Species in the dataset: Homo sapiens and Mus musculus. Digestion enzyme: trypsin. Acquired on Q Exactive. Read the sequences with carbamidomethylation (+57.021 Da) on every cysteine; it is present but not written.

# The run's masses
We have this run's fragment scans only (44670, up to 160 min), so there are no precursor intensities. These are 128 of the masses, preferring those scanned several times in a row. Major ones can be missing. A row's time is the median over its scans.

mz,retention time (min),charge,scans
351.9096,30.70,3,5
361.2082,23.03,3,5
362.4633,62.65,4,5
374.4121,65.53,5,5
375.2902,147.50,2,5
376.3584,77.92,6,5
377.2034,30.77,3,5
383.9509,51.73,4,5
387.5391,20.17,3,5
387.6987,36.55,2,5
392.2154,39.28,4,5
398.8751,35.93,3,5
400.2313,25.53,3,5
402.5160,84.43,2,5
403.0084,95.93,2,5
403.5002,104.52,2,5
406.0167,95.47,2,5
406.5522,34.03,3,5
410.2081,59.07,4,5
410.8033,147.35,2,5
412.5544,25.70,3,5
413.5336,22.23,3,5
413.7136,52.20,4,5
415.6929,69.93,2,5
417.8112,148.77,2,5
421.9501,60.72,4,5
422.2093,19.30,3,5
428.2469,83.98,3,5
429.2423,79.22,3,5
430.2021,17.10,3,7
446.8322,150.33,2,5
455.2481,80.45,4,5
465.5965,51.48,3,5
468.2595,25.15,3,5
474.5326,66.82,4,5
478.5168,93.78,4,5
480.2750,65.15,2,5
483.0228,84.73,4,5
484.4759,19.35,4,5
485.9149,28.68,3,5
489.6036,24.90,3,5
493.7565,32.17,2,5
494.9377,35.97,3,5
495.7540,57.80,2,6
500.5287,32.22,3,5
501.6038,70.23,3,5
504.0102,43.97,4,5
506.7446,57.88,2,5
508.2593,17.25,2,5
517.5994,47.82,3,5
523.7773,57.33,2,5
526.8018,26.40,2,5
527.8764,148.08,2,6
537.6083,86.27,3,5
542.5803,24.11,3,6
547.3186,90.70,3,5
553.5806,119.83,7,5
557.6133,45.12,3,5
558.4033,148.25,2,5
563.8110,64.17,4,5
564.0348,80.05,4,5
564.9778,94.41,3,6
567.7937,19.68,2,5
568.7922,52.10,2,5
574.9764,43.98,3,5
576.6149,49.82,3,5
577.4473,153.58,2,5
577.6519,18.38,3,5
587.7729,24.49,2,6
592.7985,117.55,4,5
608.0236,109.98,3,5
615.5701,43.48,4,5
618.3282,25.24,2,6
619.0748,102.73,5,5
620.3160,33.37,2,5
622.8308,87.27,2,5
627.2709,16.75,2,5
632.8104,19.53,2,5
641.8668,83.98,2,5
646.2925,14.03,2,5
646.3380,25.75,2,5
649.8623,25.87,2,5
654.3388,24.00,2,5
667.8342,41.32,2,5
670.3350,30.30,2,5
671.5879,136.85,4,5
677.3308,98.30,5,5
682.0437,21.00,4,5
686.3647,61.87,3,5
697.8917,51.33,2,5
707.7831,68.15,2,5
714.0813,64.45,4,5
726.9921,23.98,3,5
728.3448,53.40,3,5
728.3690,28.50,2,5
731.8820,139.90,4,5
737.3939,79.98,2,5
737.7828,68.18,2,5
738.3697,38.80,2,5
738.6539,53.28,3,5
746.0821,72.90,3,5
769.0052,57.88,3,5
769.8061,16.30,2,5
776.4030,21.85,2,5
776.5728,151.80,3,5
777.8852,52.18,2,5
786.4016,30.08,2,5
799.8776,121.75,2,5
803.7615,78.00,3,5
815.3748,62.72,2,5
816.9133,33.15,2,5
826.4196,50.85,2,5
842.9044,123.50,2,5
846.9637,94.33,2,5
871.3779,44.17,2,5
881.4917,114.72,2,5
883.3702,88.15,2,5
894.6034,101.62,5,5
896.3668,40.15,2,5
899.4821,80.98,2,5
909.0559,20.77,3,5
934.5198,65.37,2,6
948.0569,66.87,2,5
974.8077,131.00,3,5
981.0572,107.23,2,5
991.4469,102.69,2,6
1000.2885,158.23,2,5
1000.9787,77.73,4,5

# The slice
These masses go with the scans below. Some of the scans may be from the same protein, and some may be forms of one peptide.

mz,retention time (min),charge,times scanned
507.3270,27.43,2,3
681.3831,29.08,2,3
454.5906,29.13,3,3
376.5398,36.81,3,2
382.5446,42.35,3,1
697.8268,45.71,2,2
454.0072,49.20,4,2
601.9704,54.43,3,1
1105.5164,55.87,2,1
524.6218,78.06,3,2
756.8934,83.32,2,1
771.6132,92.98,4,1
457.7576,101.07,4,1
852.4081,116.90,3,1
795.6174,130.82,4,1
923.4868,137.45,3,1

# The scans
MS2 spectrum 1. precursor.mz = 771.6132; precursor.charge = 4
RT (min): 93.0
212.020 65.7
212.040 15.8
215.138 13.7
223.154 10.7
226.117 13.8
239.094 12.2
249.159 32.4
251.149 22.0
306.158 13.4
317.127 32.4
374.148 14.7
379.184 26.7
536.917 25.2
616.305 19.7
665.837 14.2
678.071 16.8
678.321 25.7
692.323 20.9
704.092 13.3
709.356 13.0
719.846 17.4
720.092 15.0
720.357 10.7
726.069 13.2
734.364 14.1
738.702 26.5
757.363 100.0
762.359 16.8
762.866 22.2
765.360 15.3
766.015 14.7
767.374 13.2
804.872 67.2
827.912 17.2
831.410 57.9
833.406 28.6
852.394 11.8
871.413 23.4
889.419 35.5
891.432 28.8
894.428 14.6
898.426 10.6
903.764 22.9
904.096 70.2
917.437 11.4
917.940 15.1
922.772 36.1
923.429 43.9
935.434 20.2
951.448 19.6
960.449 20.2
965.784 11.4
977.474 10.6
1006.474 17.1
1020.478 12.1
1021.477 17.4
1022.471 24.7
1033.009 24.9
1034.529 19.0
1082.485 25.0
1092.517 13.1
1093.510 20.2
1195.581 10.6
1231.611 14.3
Likeliest peptide: GMQGPPGPRENQGPAPQGMIMGHPPQEMR via the M+1 peak
Assignment confidence: 85%
Protein: pre-mRNA 3' end processing protein WDR33 (WDR33, Q9C0J8)
Assigned peaks: 306.158 [y2]; 757.363 [y6]; 379.184 [y6^2+]; 894.428 [y7]; 951.448 [y8]; 1082.485 [y9]; 1195.581 [y10]; 692.323 [y12^2+]; 804.872 [y14^2+]; 536.917 [y14^3+]; 917.437 [y17^2+]; 871.413 [y24^3+]; 903.764 [y25^3+]; 922.772 [y26^3+]; 317.127 [b3]; 374.148 [b4]; 935.434 [b19-H2O^2+]; 226.117 [int. GPA]; 904.096 [y25^3+ iso1]; 917.940 [y17^2+ iso1]

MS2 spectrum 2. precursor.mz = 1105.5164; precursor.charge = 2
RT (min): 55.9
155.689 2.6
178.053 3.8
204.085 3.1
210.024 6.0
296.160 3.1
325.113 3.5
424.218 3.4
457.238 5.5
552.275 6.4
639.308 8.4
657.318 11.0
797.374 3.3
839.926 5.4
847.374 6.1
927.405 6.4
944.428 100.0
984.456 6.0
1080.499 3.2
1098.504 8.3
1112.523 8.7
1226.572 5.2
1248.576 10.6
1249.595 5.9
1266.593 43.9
Likeliest peptide: EAKAGEAPTENPAPPTQQSSAE
Assignment confidence: 90%
Protein: Y-box-binding protein 3 (YBX3, P16989)
Assigned peaks: 847.374 [y8]; 944.428 [y9]; 1112.523 [y11]; 1226.572 [y12]; 457.238 [b5]; 657.318 [b7]; 984.456 [b10]; 1098.504 [b11]; 1266.593 [b13]; 927.405 [y9-NH3]; 639.308 [b7-H2O]; 1080.499 [b11-H2O]; 1248.576 [b13-H2O]; 296.160 [int. PPT]; 424.218 [int. PPTQ]; 552.275 [int. PPTQQ]

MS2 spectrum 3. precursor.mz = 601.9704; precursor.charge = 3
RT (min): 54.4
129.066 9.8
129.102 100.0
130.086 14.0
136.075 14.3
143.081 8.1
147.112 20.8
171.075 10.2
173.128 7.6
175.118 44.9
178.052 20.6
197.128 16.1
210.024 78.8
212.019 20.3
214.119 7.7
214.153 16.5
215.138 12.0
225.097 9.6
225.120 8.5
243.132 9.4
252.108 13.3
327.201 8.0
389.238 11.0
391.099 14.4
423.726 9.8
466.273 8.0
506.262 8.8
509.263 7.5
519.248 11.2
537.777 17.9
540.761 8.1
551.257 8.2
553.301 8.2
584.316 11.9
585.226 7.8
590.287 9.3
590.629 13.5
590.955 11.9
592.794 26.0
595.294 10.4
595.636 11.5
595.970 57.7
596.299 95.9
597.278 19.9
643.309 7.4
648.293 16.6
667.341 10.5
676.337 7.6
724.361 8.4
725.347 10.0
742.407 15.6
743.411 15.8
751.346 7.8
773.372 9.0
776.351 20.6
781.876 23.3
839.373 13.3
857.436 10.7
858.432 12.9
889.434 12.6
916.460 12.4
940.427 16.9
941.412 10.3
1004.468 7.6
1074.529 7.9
Likeliest peptide: QIDNMKGKLQETQDR
Assignment confidence: 99%
Protein: Transcription initiation factor TFIID subunit 7 (TAF7, Q15545)
Assigned peaks: 175.118 [y1]; 519.248 [y4]; 648.293 [y5]; 776.351 [y6]; 889.434 [y7]; 509.263 [y8^2+]; 1074.529 [y9]; 537.777 [y9^2+]; 667.341 [y11^2+]; 724.361 [y12^2+]; 781.876 [y13^2+]; 773.372 [y13-NH3^2+]; 225.120 [b2-NH3]; 585.226 [b5-NH3]; 506.262 [b9-NH3^2+]; 214.153 [a2]; 595.970 [prec-H2O^3+]; 596.299 [prec-NH3^3+]

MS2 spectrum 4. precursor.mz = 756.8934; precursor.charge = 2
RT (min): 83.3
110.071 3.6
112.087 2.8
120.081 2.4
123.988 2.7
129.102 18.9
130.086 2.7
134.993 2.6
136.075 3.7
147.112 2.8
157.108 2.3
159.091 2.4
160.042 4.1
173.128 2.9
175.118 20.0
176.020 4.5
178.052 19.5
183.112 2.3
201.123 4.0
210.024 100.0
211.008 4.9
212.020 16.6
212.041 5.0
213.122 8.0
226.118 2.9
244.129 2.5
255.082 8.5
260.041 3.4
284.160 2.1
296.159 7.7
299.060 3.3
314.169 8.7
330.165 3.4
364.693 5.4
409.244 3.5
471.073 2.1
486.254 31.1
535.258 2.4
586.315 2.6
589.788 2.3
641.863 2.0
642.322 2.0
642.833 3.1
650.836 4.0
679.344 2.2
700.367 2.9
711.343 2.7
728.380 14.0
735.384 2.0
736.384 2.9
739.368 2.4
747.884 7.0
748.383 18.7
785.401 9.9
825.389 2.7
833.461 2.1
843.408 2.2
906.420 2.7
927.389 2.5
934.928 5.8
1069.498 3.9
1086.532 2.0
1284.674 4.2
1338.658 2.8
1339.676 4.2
Likeliest peptide: (ac)-AVTLDKDAYYRR
Assignment confidence: 99%
Protein: FACT complex subunit SPT16 (SUPT16H, Q9Y5B9)
Assigned peaks: 175.118 [y1]; 728.380 [y5]; 843.408 [y6]; 486.254 [y7^2+]; 1086.532 [y8]; 650.836 [y10^2+]; 700.367 [y11^2+]; 213.122 [b2]; 314.169 [b3]; 785.401 [b7]; 1338.658 [b11]; 157.108 [y1-H2O]; 825.389 [y6-H2O]; 1069.498 [y8-NH3]; 535.258 [y8-NH3^2+]; 642.322 [y10-NH3^2+]; 296.159 [b3-H2O]; 409.244 [b4-H2O]; 747.884 [prec-H2O^2+]; 748.383 [prec-NH3^2+]; 330.165 [int. TLD]; 112.087 [Imm-R-NH3]; 136.075 [Imm-Y]

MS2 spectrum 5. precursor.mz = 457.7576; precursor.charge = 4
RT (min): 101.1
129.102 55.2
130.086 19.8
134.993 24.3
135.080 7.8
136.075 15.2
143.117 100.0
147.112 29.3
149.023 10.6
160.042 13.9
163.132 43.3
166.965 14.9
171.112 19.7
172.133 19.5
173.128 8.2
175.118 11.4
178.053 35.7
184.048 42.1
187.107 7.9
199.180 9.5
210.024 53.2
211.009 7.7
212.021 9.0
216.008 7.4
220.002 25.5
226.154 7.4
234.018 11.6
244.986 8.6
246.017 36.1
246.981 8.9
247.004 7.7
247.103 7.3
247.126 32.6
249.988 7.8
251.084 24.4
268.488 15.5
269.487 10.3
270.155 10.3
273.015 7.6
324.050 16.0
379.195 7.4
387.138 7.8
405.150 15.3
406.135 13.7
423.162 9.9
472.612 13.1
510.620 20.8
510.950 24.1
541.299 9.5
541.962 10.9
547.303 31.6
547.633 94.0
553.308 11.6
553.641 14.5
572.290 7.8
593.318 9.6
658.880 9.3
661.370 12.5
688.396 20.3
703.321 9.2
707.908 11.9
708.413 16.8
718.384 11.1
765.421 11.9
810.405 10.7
Likeliest peptide: GLQDVLRTNLGPKGTMK
Assignment confidence: 90%
Protein: T-complex protein 1 subunit zeta (CCT6A, P40227) (or a close relative)
Assigned peaks: 147.112 [y1]; 379.195 [y3]; 661.370 [y6]; 718.384 [y7]; 707.908 [y13^2+]; 765.421 [y14^2+]; 510.620 [y14^3+]; 553.308 [y15^3+]; 171.112 [b2]; 129.102 [y1-H2O]; 130.086 [y1-NH3]; 593.318 [y11-NH3^2+]; 547.303 [b10-NH3^2+]; 688.396 [b13-NH3^2+]; 143.117 [a2]; 510.950 [y14^3+ iso1]; 553.641 [y15^3+ iso1]; 708.413 [y13^2+ iso1]

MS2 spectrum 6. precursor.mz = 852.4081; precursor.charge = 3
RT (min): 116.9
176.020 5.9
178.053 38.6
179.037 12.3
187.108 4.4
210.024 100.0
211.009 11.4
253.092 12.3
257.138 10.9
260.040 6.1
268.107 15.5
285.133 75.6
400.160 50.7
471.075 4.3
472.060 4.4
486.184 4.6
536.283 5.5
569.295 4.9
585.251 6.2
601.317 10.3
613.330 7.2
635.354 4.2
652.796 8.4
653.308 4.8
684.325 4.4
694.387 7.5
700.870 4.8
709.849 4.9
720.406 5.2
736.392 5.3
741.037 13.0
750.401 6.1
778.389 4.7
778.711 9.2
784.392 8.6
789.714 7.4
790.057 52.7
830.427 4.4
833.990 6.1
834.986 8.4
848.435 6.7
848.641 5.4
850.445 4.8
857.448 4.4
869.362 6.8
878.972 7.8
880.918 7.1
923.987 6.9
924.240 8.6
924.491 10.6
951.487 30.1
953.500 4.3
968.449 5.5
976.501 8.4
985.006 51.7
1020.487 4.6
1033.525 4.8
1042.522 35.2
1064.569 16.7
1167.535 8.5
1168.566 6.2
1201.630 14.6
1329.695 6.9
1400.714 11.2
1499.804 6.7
Likeliest peptide: AIHTPTEDRFRYSAADQ(deam)TSPYK
Assignment confidence: 45%
Other contenders: AIHTPTEDRFRYSAADQTSPYK via the M+1 peak (10%)
Protein: Serine-rich coiled-coil domain-containing protein 1 (CCSER1, Q9C0I3), if the peptide is right
Assigned peaks under the best match: 1168.566 [b10]

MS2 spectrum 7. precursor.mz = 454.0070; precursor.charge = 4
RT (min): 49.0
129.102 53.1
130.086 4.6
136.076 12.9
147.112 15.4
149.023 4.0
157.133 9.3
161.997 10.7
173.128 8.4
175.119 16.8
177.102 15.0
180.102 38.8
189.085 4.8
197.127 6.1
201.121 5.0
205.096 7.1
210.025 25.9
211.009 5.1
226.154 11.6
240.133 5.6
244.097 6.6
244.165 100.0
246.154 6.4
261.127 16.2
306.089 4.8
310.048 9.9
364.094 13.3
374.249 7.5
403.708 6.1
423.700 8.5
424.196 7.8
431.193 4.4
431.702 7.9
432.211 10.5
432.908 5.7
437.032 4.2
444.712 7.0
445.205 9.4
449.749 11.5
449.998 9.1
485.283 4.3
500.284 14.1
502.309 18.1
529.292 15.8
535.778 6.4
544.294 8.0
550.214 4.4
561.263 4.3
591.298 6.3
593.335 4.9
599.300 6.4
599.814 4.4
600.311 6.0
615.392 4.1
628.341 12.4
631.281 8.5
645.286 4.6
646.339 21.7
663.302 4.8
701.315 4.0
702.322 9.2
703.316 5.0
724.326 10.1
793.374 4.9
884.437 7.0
Likeliest peptide: RLTEQKGEQQIQKAR
Assignment confidence: 99%
Protein: FACT complex subunit SPT16 (SUPT16H, Q9Y5B9)
Assigned peaks: 175.119 [y1]; 246.154 [y2]; 374.249 [y3]; 502.309 [y4]; 615.392 [y5]; 529.292 [y9^2+]; 593.335 [y10^2+]; 500.284 [b4]; 628.341 [b5]; 535.778 [b9^2+]; 599.814 [b10^2+]; 485.283 [y4-NH3]; 591.298 [b10-NH3^2+]; 449.749 [prec-NH3^4+]; 449.998 [prec-NH3^4+ iso1]; 600.311 [b10^2+ iso1]

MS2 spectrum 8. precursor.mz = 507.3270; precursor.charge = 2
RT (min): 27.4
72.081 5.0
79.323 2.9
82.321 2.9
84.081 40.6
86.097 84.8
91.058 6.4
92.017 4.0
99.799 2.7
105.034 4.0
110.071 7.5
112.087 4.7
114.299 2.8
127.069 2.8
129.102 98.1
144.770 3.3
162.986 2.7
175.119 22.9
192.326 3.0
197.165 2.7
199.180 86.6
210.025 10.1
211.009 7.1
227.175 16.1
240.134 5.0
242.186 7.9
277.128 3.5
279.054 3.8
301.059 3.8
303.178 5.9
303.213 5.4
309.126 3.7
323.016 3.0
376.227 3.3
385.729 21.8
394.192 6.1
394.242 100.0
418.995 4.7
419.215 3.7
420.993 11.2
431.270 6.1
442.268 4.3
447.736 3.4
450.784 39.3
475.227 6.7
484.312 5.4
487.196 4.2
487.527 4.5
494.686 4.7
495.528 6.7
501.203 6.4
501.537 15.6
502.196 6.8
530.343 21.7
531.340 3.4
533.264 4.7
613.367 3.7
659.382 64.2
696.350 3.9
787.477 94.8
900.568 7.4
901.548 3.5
Likeliest peptide: IIKEVQKR
Assignment confidence: 99%
Protein: FACT complex subunit SPT16 (SUPT16H, Q9Y5B9)
Assigned peaks: 175.119 [y1]; 303.213 [y2]; 431.270 [y3]; 530.343 [y4]; 659.382 [y5]; 787.477 [y6]; 394.242 [y6^2+]; 900.568 [y7]; 450.784 [y7^2+]; 227.175 [b2]; 484.312 [b4]; 385.729 [y6-NH3^2+]; 442.268 [y7-NH3^2+]; 199.180 [a2]; 242.186 [int. IK]; 72.081 [Imm-V]; 84.081 [Imm-K-NH3]; 86.097 [Imm-L/I]; 112.087 [Imm-R-NH3]

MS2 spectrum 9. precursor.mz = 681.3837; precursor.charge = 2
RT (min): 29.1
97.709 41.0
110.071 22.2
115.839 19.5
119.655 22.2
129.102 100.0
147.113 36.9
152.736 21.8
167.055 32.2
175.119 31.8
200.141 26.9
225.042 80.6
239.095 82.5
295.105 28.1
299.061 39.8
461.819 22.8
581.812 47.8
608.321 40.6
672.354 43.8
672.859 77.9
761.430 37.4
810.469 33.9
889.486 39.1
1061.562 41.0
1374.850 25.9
Likeliest peptide: KATTAQKVQQMK
Assignment confidence: 90%
Protein: Tyrosine-protein phosphatase non-receptor type 2 (PTPN2, P17706)
Assigned peaks: 147.113 [y1]; 761.430 [y6]; 889.486 [y7]; 1061.562 [y9]; 581.812 [y10^2+]; 200.141 [b2]; 608.321 [b11^2+]; 129.102 [y1-H2O]; 810.469 [b8-H2O]; 672.859 [prec-NH3^2+]

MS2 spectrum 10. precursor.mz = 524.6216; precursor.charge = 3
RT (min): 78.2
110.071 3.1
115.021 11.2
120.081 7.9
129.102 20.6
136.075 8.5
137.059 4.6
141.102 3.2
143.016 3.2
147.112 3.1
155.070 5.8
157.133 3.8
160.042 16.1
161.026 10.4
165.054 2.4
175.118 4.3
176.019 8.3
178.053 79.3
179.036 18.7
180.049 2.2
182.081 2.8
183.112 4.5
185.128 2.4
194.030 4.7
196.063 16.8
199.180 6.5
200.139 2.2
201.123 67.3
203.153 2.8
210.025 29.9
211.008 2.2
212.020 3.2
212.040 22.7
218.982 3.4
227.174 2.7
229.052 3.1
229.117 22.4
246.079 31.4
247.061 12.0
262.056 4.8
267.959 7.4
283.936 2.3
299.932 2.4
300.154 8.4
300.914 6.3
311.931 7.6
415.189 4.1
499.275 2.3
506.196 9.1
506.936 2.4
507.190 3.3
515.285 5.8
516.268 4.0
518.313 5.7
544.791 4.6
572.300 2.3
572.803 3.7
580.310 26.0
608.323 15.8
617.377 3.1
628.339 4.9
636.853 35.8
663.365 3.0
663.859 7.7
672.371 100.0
Likeliest peptide: DLALAIRDSERQGK
Assignment confidence: 90%
Protein: Macrophage-capping protein (CAPG, P40121)
Assigned peaks: 147.112 [y1]; 544.791 [y9^2+]; 580.310 [y10^2+]; 636.853 [y11^2+]; 672.371 [y12^2+]; 229.117 [b2]; 300.154 [b3]; 129.102 [y1-H2O]; 628.339 [y11-NH3^2+]; 663.365 [y12-H2O^2+]; 663.859 [y12-NH3^2+]; 201.123 [a2]

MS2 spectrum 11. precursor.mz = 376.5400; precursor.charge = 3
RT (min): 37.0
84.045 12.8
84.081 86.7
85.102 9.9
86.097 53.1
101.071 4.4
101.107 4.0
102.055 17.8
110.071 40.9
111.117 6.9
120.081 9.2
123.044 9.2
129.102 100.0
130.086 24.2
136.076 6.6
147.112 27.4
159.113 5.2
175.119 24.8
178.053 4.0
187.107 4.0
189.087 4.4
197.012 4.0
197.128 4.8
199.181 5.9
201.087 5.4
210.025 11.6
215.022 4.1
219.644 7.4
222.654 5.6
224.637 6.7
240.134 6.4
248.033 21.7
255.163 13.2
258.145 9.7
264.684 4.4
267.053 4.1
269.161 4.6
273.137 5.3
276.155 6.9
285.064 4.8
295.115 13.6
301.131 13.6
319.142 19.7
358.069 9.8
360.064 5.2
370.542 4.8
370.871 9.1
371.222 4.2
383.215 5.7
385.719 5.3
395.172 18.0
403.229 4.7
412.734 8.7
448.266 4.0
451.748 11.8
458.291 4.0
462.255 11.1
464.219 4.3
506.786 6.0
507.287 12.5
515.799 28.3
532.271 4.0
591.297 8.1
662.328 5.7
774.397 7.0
Likeliest peptide: HSKLAESVEK
Assignment confidence: 99%
Protein: FACT complex subunit SPT16 (SUPT16H, Q9Y5B9)
Assigned peaks: 147.112 [y1]; 276.155 [y2]; 462.255 [y4]; 591.297 [y5]; 662.328 [y6]; 269.161 [b5^2+]; 129.102 [y1-H2O]; 130.086 [y1-NH3]; 258.145 [y2-H2O]; 448.266 [b4-H2O]; 224.637 [b4-H2O^2+]; 84.045 [Imm-E-H2O]; 84.081 [Imm-K-NH3]; 86.097 [Imm-L/I]; 101.107 [Imm-K]; 102.055 [Imm-E]; 110.071 [Imm-H]

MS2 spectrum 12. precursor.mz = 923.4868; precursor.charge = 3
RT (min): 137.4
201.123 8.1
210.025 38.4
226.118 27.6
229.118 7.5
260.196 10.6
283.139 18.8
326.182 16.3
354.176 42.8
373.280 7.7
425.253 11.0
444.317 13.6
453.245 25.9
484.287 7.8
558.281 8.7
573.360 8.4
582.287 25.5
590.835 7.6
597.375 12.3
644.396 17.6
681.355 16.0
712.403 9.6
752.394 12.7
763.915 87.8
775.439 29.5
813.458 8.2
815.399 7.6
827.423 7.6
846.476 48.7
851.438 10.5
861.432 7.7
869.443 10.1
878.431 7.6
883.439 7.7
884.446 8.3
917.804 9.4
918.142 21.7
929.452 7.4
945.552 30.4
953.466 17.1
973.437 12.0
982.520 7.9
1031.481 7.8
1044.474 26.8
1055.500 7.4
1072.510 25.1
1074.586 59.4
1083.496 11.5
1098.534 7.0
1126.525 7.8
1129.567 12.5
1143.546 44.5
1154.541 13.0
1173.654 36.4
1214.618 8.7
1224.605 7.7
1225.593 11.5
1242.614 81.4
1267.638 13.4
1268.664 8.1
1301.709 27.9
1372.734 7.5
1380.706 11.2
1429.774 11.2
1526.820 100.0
Likeliest peptide: AVKNAIDDGCVVPGAGAVEVAMAEALIK
Assignment confidence: 99%
Protein: T-complex protein 1 subunit zeta (CCT6A, P40227)
Assigned peaks: 260.196 [y2]; 373.280 [y3]; 444.317 [y4]; 573.360 [y5]; 644.396 [y6]; 775.439 [y7]; 846.476 [y8]; 945.552 [y9]; 1074.586 [y10]; 1173.654 [y11]; 1301.709 [y13]; 1372.734 [y14]; 1429.774 [y15]; 1526.820 [y16]; 763.915 [y16^2+]; 813.458 [y17^2+]; 484.287 [b5]; 597.375 [b6]; 712.403 [b7]; 827.423 [b8]; 884.446 [b9]; 1044.474 [b10]; 1143.546 [b11]; 1242.614 [b12]; 1098.534 [b23^2+]; 1126.525 [b11-NH3]; 1224.605 [b12-H2O]; 1225.593 [b12-NH3]; 953.466 [b20-NH3^2+]; 1154.541 [b24-NH3^2+]; 1214.618 [a12]; 917.804 [prec-NH3^3+]; 201.123 [int. ID-CO]; 226.118 [int. PGA]; 229.118 [int. ID]; 283.139 [int. PGAG]; 354.176 [int. PGAGA]; 453.245 [int. PGAGAV]; 918.142 [prec-NH3^3+ iso1]

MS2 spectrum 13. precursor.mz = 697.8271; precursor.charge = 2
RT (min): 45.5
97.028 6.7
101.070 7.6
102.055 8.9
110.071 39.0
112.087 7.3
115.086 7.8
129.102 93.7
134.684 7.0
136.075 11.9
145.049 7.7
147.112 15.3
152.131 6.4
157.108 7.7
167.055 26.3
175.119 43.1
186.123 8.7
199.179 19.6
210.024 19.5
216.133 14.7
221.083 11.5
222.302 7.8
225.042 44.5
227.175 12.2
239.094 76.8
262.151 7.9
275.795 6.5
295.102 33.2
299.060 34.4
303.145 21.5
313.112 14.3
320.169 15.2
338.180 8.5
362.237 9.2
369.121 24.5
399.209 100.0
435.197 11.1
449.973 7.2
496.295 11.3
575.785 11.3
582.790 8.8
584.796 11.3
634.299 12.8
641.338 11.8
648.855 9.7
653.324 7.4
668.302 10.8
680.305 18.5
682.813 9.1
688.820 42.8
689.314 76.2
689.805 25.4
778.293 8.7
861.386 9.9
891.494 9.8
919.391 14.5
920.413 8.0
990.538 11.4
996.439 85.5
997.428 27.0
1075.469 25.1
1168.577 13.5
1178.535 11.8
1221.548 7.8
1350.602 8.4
Likeliest peptide: YRDVSPYDHSR
Assignment confidence: 99%
Protein: Tyrosine-protein phosphatase non-receptor type 2 (PTPN2, P17706)
Assigned peaks: 175.119 [y1]; 262.151 [y2]; 399.209 [y3]; 861.386 [y7]; 1075.469 [y9]; 320.169 [b2]; 435.197 [b3]; 996.439 [b8]; 157.108 [y1-H2O]; 303.145 [b2-NH3]; 688.820 [prec-H2O^2+]; 689.314 [prec-NH3^2+]; 110.071 [Imm-H]; 112.087 [Imm-R-NH3]; 136.075 [Imm-Y]

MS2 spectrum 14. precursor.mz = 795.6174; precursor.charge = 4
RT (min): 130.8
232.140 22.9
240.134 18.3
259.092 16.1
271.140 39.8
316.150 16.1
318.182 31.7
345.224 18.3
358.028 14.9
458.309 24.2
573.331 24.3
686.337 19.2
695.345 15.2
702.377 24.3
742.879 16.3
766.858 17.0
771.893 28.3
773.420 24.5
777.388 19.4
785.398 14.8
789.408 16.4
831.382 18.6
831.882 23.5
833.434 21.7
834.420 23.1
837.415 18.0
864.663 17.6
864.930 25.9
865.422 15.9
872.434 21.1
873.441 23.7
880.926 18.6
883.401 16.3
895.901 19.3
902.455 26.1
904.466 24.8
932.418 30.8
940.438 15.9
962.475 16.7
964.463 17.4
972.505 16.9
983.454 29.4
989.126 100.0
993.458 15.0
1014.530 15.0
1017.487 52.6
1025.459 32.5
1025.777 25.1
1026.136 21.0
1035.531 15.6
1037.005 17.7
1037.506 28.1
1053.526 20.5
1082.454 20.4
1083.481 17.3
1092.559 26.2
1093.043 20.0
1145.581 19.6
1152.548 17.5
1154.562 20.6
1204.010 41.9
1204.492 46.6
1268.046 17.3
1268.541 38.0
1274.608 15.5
Likeliest peptide: NVGIFLKN(deam)EDEEEEEEEKDEAEDLLGR
Assignment confidence: 80%
Other contenders: NVGIFLKNEDEEEEEEEKDEAEDLLGR via the M+1 peak (10%)
Protein: FACT complex subunit SPT16 (SUPT16H, Q9Y5B9)
Assigned peaks under the best match: 232.140 [y2]; 345.224 [y3]; 458.309 [y4]; 573.331 [y5]; 702.377 [y6]; 773.420 [y7]; 902.455 [y8]; 1017.487 [y9]; 1145.581 [y10]; 1274.608 [y11]; 766.858 [y13^2+]; 831.382 [y14^2+]; 895.901 [y15^2+]; 1082.454 [y18^2+]; 1204.492 [y20^2+]; 1268.541 [y21^2+]; 271.140 [b3]; 1204.010 [b20^2+]; 983.454 [b25^3+]; 686.337 [b12-H2O^2+]; 318.182 [int. GIF]; 831.882 [y14^2+ iso1]

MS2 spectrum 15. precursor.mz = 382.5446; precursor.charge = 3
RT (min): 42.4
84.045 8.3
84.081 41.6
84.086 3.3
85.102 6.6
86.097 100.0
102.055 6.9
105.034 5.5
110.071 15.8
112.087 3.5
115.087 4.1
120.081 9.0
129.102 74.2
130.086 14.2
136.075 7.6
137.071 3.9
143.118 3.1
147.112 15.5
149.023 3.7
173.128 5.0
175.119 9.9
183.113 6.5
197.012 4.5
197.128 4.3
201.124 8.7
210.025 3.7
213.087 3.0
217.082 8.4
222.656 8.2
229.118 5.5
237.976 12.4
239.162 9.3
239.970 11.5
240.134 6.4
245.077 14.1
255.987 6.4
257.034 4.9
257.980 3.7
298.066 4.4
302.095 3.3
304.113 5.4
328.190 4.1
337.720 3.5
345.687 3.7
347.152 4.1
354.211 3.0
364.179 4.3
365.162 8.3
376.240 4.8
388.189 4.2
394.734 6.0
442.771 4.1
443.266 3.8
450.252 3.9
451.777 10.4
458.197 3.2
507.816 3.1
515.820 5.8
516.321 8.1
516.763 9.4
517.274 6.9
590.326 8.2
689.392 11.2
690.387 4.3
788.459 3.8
Likeliest peptide: IDEVVSRAEK
Assignment confidence: 99%
Protein: RNA demethylase ALKBH5 (ALKBH5, Q6P6C2)
Assigned peaks: 147.112 [y1]; 590.326 [y5]; 689.392 [y6]; 788.459 [y7]; 394.734 [y7^2+]; 516.763 [y9^2+]; 229.118 [b2]; 129.102 [y1-H2O]; 130.086 [y1-NH3]; 450.252 [y8-H2O^2+]; 201.124 [a2]; 84.045 [Imm-E-H2O]; 84.081 [Imm-K-NH3]; 86.097 [Imm-L/I]; 102.055 [Imm-E]; 112.087 [Imm-R-NH3]

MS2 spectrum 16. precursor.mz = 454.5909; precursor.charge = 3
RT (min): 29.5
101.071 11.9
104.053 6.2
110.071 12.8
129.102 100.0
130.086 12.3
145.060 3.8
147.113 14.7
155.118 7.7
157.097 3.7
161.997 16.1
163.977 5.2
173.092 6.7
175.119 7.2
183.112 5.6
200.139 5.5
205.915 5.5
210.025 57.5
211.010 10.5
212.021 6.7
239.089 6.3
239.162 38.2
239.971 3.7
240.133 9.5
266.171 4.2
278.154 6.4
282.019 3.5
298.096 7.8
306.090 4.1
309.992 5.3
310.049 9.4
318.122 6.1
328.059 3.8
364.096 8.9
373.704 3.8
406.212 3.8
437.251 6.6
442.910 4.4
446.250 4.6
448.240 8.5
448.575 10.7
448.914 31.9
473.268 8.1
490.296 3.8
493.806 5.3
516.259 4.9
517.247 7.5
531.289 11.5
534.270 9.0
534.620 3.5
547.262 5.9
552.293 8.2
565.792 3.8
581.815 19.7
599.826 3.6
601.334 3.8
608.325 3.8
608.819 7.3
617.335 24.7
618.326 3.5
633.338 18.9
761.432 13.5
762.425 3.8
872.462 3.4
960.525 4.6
The same neutral mass as scan 9, in a different charge state and at about the same time. Shared peaks include scan 9's b2, b11^2+, y1, y6 and y10^2+.
Likeliest peptide: KATTAQKVQQMK
Assignment confidence: 99%
Protein: Tyrosine-protein phosphatase non-receptor type 2 (PTPN2, P17706)
Assigned peaks: 147.113 [y1]; 278.154 [y2]; 406.212 [y3]; 534.270 [y4]; 633.338 [y5]; 761.432 [y6]; 960.525 [y8]; 531.289 [y9^2+]; 581.815 [y10^2+]; 617.335 [y11^2+]; 200.139 [b2]; 473.268 [b5]; 601.334 [b6]; 608.325 [b11^2+]; 129.102 [y1-H2O]; 130.086 [y1-NH3]; 516.259 [y4-H2O]; 517.247 [y4-NH3]; 872.462 [y7-NH3]; 608.819 [y11-NH3^2+]; 183.112 [b2-NH3]; 448.914 [prec-NH3^3+]; 101.071 [Imm-Q]; 104.053 [Imm-M]

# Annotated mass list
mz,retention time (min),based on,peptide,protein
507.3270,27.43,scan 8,IIKEVQKR,SUPT16H
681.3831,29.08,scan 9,KATTAQKVQQMK,PTPN2
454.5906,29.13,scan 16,KATTAQKVQQMK,PTPN2
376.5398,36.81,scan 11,HSKLAESVEK,SUPT16H
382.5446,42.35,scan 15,IDEVVSRAEK,ALKBH5
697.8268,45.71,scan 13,YRDVSPYDHSR,PTPN2
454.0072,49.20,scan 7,RLTEQKGEQQIQKAR,SUPT16H
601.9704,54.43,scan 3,QIDNMKGKLQETQDR,TAF7
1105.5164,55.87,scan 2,EAKAGEAPTENPAPPTQQSSAE,YBX3
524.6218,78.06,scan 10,DLALAIRDSERQGK,CAPG
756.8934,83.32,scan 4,(ac)-AVTLDKDAYYRR,SUPT16H
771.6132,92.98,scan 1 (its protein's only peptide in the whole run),GMQGPPGPRENQGPAPQGMIMGHPPQEMR via the M+1 peak,WDR33 (rests on one peptide)
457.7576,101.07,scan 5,GLQDVLRTNLGPKGTMK,CCT6A (or a close relative)
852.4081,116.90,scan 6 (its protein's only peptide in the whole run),AIHTPTEDRFRYSAADQ(deam)TSPYK (only a guess),"CCSER1, if the peptide is right (rests on one peptide)"
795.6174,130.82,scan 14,NVGIFLKN(deam)EDEEEEEEEKDEAEDLLGR (uncertain),SUPT16H
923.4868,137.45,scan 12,AVKNAIDDGCVVPGAGAVEVAMAEALIK,CCT6A

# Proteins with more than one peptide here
- Scans 4, 7, 8, 11 and 14: 5 peptides of FACT complex subunit SPT16 (SUPT16H, Q9Y5B9). These scans cover residues 2-13, 214-223, 427-453, 492-506 and 624-631 of its 1047 residues.
- Scans 5 and 12: 2 peptides of T-complex protein 1 subunit zeta (CCT6A, P40227). These scans cover residues 29-45 and 397-424 of its 531 residues. 1 of the peptides could also come from a close relative.
- Scans 9, 13 and 16: 2 peptides of Tyrosine-protein phosphatase non-receptor type 2 (PTPN2, P17706). These scans cover residues 48-58 and 358-369 of its 415 residues.